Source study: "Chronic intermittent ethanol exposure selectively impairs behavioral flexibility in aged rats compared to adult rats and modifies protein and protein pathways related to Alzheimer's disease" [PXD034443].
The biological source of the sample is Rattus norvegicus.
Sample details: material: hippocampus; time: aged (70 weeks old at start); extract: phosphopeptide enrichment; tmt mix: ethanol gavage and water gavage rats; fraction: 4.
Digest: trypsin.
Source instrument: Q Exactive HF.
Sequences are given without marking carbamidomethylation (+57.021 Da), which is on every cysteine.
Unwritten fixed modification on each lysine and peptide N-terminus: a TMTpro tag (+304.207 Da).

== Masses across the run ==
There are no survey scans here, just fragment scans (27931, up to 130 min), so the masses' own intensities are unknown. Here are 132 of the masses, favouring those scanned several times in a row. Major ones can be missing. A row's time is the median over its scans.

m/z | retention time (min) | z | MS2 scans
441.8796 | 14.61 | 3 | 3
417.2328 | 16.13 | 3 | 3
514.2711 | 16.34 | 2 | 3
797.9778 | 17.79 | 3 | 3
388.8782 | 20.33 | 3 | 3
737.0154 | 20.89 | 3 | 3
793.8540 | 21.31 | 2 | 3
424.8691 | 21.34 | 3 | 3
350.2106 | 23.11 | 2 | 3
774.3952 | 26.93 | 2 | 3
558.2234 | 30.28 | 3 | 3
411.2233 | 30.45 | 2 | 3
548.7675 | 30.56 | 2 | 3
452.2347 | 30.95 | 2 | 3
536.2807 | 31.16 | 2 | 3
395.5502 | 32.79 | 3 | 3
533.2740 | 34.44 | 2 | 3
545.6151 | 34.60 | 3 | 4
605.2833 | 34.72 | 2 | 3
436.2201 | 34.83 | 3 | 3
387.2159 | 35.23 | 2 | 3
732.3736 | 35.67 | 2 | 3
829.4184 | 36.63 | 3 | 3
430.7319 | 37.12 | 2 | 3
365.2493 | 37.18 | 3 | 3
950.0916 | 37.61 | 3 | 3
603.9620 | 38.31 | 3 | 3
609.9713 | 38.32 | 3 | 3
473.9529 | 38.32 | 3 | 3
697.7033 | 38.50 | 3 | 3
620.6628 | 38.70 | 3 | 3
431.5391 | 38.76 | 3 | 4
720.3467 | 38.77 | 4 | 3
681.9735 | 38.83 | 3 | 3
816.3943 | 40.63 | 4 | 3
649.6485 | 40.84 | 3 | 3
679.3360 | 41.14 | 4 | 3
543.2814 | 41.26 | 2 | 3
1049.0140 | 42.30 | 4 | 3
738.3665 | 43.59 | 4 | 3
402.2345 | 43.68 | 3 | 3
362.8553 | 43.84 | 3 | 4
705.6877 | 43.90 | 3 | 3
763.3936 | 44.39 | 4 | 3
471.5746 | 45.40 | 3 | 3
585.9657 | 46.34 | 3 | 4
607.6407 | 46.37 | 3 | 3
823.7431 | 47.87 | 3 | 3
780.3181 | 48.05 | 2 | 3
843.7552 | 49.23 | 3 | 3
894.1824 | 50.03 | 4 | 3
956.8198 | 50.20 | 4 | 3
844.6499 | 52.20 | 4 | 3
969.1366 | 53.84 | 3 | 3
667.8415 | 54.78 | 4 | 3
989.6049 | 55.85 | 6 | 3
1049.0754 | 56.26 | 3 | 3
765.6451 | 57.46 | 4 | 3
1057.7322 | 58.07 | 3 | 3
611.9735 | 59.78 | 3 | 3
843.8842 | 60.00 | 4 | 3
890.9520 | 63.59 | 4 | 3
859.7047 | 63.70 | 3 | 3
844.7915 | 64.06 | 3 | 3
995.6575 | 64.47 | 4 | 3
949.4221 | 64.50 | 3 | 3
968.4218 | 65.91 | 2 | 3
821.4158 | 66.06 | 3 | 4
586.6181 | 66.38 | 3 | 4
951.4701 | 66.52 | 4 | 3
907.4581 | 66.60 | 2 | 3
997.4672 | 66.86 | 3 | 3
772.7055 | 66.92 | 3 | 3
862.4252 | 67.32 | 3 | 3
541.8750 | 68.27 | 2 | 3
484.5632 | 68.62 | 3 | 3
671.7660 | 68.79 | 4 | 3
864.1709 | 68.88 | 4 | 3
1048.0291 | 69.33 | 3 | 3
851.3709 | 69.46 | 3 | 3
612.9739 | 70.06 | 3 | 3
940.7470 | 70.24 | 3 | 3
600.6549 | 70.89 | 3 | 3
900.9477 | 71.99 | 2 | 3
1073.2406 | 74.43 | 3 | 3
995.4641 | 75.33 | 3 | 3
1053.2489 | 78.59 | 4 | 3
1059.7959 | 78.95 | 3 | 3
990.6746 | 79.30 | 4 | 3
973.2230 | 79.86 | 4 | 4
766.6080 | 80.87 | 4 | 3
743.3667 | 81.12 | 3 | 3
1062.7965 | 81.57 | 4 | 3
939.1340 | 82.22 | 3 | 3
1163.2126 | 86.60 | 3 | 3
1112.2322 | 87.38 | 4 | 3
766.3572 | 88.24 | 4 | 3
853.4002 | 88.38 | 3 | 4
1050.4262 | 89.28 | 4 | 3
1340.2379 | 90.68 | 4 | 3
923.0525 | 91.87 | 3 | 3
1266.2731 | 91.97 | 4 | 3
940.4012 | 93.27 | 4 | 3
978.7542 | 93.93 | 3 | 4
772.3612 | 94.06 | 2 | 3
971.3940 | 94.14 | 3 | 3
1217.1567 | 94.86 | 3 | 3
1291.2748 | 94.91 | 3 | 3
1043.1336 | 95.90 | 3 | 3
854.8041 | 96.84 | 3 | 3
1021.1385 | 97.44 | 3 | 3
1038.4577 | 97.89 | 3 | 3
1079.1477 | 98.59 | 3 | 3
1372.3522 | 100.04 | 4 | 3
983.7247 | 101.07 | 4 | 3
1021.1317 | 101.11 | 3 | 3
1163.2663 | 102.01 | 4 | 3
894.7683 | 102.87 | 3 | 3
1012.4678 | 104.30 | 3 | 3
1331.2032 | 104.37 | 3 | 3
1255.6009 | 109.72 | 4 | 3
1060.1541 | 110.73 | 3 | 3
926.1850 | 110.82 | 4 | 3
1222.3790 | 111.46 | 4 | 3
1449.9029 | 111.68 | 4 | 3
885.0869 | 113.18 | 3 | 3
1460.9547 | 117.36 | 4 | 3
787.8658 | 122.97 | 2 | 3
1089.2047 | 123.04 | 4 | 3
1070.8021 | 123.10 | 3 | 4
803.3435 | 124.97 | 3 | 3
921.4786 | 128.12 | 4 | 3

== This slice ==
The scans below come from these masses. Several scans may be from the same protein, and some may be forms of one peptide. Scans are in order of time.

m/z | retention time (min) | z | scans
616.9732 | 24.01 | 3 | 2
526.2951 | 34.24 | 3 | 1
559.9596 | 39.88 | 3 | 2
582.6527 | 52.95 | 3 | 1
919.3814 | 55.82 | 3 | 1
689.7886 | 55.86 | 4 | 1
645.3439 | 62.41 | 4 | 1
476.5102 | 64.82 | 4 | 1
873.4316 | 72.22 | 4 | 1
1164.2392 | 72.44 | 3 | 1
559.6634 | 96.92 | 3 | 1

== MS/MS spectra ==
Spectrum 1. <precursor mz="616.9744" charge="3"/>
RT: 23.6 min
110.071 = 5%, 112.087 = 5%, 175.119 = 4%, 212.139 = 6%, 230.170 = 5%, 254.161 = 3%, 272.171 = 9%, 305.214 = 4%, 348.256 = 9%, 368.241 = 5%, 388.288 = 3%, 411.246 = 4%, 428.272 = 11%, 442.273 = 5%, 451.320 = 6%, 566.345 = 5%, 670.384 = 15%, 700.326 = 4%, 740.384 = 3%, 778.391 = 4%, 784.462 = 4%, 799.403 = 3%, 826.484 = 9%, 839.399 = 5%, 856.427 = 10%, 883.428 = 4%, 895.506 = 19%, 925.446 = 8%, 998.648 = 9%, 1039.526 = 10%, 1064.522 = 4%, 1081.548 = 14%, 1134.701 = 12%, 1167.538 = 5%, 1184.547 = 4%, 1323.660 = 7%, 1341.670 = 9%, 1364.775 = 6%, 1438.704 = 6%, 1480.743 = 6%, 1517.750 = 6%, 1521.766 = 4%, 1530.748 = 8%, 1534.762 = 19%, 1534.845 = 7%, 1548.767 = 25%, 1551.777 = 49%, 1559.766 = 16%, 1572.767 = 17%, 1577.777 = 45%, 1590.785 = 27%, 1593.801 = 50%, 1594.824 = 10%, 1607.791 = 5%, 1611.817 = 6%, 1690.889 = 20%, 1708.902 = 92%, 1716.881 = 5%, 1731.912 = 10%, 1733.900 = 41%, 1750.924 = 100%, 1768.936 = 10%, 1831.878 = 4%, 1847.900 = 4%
Plausible peptides:
- HLDRS(ph)PESDRPR: high, 99%
Protein: RNA-binding protein 15 (Rbm15, M0R3Z8)
Fragment annotation:
110.071,immonium H
112.087,immonium R-NH3
175.119,y1
254.161,y2-H2O
272.171,y2
305.214,tag ion
411.246,y3-NH3
428.272,y3
442.273,b1
670.384,b3
740.384,b10-H3PO4²⁺
826.484,b4
839.399,y7-NH3
856.427,y7
895.506,b5-H3PO4
925.446,y8-H3PO4
1081.548,y9-H3PO4
1323.660,b9-H3PO4

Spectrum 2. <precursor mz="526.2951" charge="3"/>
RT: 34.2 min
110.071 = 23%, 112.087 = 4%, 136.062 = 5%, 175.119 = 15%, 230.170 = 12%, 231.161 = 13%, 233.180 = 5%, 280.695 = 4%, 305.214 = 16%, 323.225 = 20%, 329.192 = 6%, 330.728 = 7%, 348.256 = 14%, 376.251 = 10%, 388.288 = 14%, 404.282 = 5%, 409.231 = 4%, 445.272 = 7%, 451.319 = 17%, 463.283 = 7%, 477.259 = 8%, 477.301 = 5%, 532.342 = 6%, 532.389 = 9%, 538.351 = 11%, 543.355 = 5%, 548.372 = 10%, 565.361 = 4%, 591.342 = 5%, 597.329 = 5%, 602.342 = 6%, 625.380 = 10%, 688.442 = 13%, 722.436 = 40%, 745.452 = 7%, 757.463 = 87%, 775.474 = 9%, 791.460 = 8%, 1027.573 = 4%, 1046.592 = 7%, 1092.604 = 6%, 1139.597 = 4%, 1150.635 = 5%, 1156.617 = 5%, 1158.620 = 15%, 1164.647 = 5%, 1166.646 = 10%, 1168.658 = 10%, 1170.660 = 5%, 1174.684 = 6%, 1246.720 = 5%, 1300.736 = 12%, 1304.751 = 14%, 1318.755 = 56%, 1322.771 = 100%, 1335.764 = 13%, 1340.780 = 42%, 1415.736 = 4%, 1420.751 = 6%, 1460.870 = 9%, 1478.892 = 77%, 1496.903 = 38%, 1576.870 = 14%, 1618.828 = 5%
Plausible peptides:
- RVQS(ph)PSSK: high, 99%
Protein: Mitoguardin 2 (Miga2, A6JTY1)
Fragment annotation:
112.087,immonium R-NH3
231.161,b1²⁺
280.695,b2²⁺
305.214,tag ion
451.319,y1
532.389,a2
538.351,y2
543.355,b2-NH3
625.380,y3
688.442,b3
722.436,y4
757.463,b4-H3PO4
791.460,y5-H3PO4
1576.870,prec

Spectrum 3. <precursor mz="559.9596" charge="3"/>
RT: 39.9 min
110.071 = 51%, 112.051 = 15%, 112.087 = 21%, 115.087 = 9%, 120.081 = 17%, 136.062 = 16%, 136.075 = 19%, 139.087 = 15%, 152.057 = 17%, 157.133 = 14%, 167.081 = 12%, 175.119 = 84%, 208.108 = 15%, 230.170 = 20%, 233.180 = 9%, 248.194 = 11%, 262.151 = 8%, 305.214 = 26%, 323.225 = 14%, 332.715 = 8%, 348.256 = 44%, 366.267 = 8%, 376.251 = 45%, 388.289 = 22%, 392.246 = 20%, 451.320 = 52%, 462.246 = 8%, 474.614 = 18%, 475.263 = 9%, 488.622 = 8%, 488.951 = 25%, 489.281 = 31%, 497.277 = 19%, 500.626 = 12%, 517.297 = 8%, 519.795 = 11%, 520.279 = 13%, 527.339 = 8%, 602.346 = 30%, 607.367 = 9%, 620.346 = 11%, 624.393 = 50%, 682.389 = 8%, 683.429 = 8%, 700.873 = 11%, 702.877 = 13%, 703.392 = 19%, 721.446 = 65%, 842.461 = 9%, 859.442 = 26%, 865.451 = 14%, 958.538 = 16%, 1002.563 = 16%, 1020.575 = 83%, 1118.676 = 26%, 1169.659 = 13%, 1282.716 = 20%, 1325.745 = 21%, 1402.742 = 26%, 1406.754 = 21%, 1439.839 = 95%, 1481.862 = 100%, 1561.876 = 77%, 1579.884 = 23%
Plausible peptides: unidentified

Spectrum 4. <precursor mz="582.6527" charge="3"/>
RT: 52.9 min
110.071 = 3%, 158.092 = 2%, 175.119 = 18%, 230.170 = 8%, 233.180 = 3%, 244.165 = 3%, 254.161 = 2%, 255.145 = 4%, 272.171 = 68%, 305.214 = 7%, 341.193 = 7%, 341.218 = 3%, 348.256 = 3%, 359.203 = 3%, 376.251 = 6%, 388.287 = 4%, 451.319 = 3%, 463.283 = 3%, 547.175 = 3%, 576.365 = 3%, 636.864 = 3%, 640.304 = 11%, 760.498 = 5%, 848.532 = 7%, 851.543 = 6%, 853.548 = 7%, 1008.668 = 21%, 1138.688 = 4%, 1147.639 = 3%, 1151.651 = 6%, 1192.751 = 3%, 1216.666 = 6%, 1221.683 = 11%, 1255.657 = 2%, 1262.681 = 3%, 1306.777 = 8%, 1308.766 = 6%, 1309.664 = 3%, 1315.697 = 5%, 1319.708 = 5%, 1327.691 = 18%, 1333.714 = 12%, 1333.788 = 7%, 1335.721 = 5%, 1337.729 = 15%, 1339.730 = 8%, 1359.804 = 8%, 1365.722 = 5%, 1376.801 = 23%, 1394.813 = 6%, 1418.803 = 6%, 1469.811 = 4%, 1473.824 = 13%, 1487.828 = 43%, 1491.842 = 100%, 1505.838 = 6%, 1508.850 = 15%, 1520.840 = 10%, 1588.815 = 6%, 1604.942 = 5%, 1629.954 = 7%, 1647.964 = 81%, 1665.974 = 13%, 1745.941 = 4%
Plausible peptides:
- ASLKPSDS(ph)PR: high, 98%
Protein: Zinc finger protein 532 (Zfp532, A0A0G2JZQ5)
Fragment annotation:
158.092,y1-NH3
175.119,y1
254.161,y2-H2O
255.145,y2-NH3
272.171,y2
305.214,tag ion
341.193,y3-H3PO4
348.256,a1
376.251,b1
463.283,b2
576.365,b3
636.864,y9-H3PO4²⁺
640.304,y6-H3PO4
1008.668,b4
1192.751,b6
1376.801,b8-H3PO4
1745.941,prec

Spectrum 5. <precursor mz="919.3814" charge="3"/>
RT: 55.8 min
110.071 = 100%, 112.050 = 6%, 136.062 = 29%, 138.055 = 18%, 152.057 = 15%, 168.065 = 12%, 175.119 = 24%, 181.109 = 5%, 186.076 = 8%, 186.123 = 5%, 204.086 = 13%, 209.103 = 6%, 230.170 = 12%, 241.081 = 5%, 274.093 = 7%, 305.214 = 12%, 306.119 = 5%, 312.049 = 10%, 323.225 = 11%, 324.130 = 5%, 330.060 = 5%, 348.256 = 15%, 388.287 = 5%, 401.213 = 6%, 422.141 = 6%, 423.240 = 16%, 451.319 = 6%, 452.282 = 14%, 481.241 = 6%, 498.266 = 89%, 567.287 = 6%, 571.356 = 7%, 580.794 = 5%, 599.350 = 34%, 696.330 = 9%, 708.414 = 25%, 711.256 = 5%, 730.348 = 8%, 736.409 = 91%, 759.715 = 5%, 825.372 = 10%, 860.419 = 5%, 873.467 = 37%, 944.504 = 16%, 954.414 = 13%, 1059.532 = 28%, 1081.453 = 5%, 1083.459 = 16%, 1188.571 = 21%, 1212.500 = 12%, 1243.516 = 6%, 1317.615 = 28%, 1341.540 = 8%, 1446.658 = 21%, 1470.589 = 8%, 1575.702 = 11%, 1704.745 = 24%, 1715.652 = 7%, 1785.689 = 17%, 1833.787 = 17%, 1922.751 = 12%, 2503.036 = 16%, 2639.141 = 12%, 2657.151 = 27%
Plausible peptides:
- FFHHADEEEEEEEES(ph)PPER: high, 99%
Protein: Inositol hexakisphosphate and diphosphoinositol-pentakisphosphate kinase (Ppip5k2, A0ABK0LQY2)
Fragment annotation:
110.071,immonium H
175.119,y1
181.109,internal HA-CO
209.103,internal HA
305.214,tag ion
324.130,y5-H2O²⁺
401.213,y3
452.282,b1
481.241,y4-NH3
498.266,y4
567.287,y5-H3PO4
571.356,a2
599.350,b2
696.330,y6-H3PO4
708.414,a3
711.256,y11-H2O²⁺
736.409,b3
825.372,y7-H3PO4
873.467,b4
944.504,b5
954.414,y8-H3PO4
1059.532,b6
1083.459,y9-H3PO4
1188.571,b7
1212.500,y10-H3PO4
1317.615,b8
1341.540,y11-H3PO4
1446.658,b9
1470.589,y12-H3PO4
1575.702,b10
1704.745,b11
1785.689,y15-H3PO4
1833.787,b12
1922.751,y16-H3PO4

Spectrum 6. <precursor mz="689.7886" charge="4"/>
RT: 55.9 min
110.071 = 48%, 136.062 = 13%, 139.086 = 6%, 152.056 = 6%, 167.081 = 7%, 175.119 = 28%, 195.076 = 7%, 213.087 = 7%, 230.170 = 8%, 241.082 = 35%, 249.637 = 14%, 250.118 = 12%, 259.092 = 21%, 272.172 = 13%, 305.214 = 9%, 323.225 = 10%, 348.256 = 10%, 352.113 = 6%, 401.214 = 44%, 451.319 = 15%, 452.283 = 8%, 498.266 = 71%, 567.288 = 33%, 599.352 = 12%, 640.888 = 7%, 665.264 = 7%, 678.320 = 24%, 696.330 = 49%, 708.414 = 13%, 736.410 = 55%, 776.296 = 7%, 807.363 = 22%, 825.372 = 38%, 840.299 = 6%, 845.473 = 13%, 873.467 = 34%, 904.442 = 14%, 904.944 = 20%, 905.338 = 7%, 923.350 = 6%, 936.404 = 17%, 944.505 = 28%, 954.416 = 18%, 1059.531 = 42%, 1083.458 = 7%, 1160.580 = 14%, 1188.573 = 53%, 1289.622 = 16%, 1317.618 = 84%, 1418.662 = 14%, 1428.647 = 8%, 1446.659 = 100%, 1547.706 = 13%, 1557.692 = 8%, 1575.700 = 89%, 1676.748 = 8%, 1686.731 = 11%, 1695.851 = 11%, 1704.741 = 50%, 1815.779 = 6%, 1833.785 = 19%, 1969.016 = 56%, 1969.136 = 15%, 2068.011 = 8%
The same neutral mass as scan 5, in a different charge state and at about the same time. Recurring here: that scan's b8, b9, b10, b11, b12, y1, y3 and y4.
Plausible peptides:
- FFHHADEEEEEEEES(ph)PPER: high, 99%
Protein: Inositol hexakisphosphate and diphosphoinositol-pentakisphosphate kinase (Ppip5k2, A0ABK0LQY2)
Fragment annotation:
110.071,immonium H
175.119,y1
241.082,internal EE-H2O
249.637,y4²⁺
259.092,internal EE
305.214,tag ion
401.214,y3
452.283,b1
498.266,y4
567.288,y5-H3PO4
599.352,b2
665.264,y5
696.330,y6-H3PO4
708.414,a3
736.410,b3
776.296,y6-H2O
825.372,y7-H3PO4
840.299,y13-H2O²⁺
845.473,a4
873.467,b4
905.338,y7-H2O
923.350,y7
944.505,b5
954.416,y8-H3PO4
1059.531,b6
1083.458,y9-H3PO4
1160.580,a7
1188.573,b7
1289.622,a8
1317.618,b8
1418.662,a9
1428.647,b9-H2O
1446.659,b9
1547.706,a10
1557.692,b10-H2O
1575.700,b10
1676.748,a11
1686.731,b11-H2O
1704.741,b11
1815.779,b12-H2O
1833.785,b12

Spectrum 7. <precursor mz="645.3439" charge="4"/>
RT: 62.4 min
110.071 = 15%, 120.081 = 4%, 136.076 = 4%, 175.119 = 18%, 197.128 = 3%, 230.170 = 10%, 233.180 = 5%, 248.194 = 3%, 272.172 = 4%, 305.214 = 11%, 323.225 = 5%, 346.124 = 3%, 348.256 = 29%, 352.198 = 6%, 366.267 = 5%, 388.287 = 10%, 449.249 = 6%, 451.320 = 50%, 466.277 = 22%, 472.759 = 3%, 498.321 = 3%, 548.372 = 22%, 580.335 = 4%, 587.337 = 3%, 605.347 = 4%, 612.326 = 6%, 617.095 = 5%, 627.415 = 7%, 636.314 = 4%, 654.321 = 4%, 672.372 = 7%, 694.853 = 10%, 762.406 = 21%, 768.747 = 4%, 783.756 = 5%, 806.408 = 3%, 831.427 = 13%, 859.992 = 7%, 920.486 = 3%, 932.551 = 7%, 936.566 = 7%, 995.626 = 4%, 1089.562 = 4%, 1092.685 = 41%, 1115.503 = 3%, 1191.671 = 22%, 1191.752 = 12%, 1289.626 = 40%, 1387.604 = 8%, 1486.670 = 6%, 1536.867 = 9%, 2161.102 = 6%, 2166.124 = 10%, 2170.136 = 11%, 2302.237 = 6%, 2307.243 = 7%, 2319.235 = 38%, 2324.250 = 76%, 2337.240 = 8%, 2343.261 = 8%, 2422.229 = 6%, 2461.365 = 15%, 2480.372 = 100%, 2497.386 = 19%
Plausible peptides:
- GREDS(ph)LTEDVPPKPPPR: high, 98%
Protein: Sodium/hydrogen exchanger 2 (Slc9a2, P48763)
Fragment annotation:
175.119,y1
272.172,y2
305.214,tag ion
346.124,internal TED
352.198,y3-NH3
449.249,y4-NH3
466.277,y4
472.759,b6-H3PO4²⁺
498.321,y6²⁺
627.415,internal PPK
694.853,b10-H3PO4²⁺
762.406,b4
831.427,b5-H3PO4
859.992,y13-H3PO4²⁺
995.626,y6
1092.685,y7
1191.752,y8
1289.626,b9-H3PO4
1387.604,b9
1486.670,b10
1536.867,y11

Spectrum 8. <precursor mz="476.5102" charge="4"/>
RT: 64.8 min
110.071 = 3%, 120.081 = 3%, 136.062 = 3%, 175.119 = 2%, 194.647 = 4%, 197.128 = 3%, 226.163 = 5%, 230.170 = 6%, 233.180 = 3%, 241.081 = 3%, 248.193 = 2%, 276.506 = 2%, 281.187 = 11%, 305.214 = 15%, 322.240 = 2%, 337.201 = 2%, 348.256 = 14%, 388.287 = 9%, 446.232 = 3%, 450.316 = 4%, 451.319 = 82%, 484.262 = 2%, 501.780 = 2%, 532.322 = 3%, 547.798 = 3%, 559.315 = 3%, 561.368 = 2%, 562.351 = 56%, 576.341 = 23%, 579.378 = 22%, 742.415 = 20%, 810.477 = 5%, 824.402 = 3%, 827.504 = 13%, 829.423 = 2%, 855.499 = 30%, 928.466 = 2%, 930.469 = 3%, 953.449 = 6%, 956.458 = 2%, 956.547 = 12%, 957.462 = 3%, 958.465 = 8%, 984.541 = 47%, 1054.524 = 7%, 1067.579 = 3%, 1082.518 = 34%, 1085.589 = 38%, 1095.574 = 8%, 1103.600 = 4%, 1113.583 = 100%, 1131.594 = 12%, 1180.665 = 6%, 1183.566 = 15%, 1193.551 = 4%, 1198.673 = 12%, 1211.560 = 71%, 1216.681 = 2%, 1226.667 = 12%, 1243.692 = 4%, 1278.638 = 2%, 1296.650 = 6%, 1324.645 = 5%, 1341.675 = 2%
Plausible peptides:
- RDPS(ph)LEEIQK: high, 99%
Protein: Stathmin-4 (Stmn4, P63043)
Fragment annotation:
226.163,y1²⁺
305.214,tag ion
337.201,b3²⁺
451.319,y1
532.322,y6²⁺
559.315,b2-NH3
561.368,y2-H2O
562.351,y2-NH3
576.341,b2
579.378,y2
742.415,b4-H3PO4
855.499,b5-H3PO4
984.541,b6-H3PO4
1054.524,a6
1082.518,b6
1113.583,b7-H3PO4
1183.566,a7
1193.551,b7-H2O
1211.560,b7
1226.667,b8-H3PO4
1296.650,a8
1324.645,b8

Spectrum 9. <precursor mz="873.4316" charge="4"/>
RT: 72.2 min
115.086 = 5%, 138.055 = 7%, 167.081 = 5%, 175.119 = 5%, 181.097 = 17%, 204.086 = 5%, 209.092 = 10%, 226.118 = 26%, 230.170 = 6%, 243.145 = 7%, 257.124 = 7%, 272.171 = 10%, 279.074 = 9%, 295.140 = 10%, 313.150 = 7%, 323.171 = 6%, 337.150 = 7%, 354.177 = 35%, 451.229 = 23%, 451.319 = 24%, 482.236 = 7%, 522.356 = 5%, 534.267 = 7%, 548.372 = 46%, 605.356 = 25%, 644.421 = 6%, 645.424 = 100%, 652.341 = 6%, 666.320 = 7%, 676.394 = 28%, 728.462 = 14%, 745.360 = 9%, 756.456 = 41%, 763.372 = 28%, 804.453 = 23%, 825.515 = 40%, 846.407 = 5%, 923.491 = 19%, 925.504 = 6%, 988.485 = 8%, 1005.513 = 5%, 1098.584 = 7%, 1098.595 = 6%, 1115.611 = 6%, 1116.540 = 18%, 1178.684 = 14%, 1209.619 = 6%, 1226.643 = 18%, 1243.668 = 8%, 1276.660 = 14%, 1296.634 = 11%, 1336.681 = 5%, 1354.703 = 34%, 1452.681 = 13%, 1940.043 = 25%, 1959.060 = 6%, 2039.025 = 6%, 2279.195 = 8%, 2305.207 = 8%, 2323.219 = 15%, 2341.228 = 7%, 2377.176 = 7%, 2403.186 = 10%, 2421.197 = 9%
Plausible peptides:
- GSGVAQS(ph)PQQQPPQQPSQPQQPT(ph)PPK: fairly high, 90%
Protein: Phosphofurin acidic cluster sorting protein 1 (Pacs1, O88588)
Fragment annotation:
226.118,internal PQ
257.124,internal QQ
279.074,internal PT(ph)
295.140,internal QPS-H2O
313.150,internal QPS
323.171,internal QPP
354.177,internal PQQ
451.229,internal QQPP
451.319,y1
482.236,internal PQQQ
548.372,y2
605.356,b4
645.424,y3
666.320,internal PQQPSQ
676.394,b5
728.462,y4-H3PO4
804.453,b6
825.515,y5-H3PO4
923.491,y5
1098.584,b9-H3PO4
1178.684,y8-H3PO4
1226.643,b10-H3PO4
1276.660,y8
1354.703,b11-H3PO4
1452.681,b11
2039.025,y15

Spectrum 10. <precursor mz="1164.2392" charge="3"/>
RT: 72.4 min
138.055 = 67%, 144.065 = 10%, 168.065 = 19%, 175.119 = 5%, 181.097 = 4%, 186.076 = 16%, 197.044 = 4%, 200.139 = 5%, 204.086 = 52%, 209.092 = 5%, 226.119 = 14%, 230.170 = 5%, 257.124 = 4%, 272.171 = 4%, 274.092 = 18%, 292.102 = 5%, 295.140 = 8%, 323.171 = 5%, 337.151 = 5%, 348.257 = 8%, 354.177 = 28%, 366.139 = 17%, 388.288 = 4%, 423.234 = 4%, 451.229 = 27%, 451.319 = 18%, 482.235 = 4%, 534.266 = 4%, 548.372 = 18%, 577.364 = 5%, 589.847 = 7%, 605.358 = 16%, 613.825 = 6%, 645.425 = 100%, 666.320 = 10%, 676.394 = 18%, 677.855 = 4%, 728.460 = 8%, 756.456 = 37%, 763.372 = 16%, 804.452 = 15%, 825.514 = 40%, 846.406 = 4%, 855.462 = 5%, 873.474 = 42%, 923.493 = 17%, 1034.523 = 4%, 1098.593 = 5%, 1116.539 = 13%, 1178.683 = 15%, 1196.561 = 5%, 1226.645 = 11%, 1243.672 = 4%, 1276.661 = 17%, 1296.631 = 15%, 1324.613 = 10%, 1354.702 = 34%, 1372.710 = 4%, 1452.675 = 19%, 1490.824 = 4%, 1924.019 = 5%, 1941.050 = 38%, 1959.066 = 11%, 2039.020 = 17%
Same neutral mass as scan 9, at another charge and at about the same time. The peaks in common include scan 9's b6, b11, y1, y2, y3, y5, y8 and y15.
Plausible peptides:
- GSGVAQS(ph)PQQQPPQQPSQPQQPT(ph)PPK: high, 99%
Protein: Phosphofurin acidic cluster sorting protein 1 (Pacs1, O88588)
Fragment annotation:
226.119,internal PQ
257.124,internal QQ
323.171,internal QPP
354.177,internal PQQ
451.229,internal QQPP
451.319,y1
482.235,internal PQQQ
548.372,y2
577.364,a4
589.847,y8-H3PO4²⁺
605.358,b4
645.425,y3
666.320,internal PQQPSQ
676.394,b5
728.460,y4-H3PO4
804.452,b6
825.514,y5-H3PO4
873.474,b7-H3PO4
923.493,y5
1034.523,y6-NH3
1098.593,b9-H3PO4
1178.683,y8-H3PO4
1196.561,b9
1226.645,b10-H3PO4
1276.661,y8
1296.631,a10
1324.613,b10
1354.702,b11-H3PO4
1452.675,b11
1490.824,y11-H3PO4
1941.050,y15-H3PO4
2039.020,y15

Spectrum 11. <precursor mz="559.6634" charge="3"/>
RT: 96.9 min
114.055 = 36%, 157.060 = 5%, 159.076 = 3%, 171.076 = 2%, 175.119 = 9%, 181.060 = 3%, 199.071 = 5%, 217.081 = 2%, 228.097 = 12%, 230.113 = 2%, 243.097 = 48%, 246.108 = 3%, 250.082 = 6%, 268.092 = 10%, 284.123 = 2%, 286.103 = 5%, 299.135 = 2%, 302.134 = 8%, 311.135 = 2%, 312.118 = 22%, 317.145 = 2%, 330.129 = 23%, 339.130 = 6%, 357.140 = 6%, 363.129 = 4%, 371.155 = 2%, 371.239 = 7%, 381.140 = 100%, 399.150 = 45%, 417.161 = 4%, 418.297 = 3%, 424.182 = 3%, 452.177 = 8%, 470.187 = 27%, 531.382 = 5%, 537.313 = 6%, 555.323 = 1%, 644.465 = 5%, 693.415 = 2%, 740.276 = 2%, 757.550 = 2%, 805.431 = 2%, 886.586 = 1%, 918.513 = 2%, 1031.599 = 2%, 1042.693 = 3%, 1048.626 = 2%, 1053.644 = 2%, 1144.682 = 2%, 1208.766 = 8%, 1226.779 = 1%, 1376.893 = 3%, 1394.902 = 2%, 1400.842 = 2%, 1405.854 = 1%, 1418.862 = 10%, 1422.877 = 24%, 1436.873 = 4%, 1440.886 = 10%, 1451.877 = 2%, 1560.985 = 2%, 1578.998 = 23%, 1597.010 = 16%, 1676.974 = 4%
Plausible peptides:
- LLLLERPS(ph)PVR: fairly high, 90%
Protein: RNA-binding protein 15 (Rbm15, M0R3Z8)
Fragment annotation:
175.119,y1
371.239,y3
418.297,b1
531.382,b2
537.313,y5-H3PO4
644.465,b3
693.415,y6-H3PO4
757.550,b4
886.586,b5
1042.693,b6
1048.626,y9-H3PO4
1208.766,b8-H3PO4
1676.974,prec

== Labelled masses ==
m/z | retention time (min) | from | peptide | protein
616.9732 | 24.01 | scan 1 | HLDRS(ph)PESDRPR | Rbm15
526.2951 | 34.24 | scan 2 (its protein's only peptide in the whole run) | RVQS(ph)PSSK | Miga2 (rests on one peptide)
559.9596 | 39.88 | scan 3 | not assigned | -
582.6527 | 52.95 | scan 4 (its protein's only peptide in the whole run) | ASLKPSDS(ph)PR | Zfp532 (rests on one peptide)
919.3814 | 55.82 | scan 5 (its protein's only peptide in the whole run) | FFHHADEEEEEEEES(ph)PPER | Ppip5k2 (rests on one peptide)
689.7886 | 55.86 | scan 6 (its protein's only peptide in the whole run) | FFHHADEEEEEEEES(ph)PPER | Ppip5k2 (rests on one peptide)
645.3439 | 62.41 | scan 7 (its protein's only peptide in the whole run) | GREDS(ph)LTEDVPPKPPPR | Slc9a2 (rests on one peptide)
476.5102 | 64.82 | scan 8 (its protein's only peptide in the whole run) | RDPS(ph)LEEIQK | Stmn4 (rests on one peptide)
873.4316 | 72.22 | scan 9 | GSGVAQS(ph)PQQQPPQQPSQPQQPT(ph)PPK | Pacs1
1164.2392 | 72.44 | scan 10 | GSGVAQS(ph)PQQQPPQQPSQPQQPT(ph)PPK | Pacs1
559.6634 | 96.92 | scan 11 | LLLLERPS(ph)PVR | Rbm15

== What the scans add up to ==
- Scans 1 and 11: 2 peptides of RNA-binding protein 15 (Rbm15, M0R3Z8). These scans cover residues 651-662 and 694-704 of its 962 residues.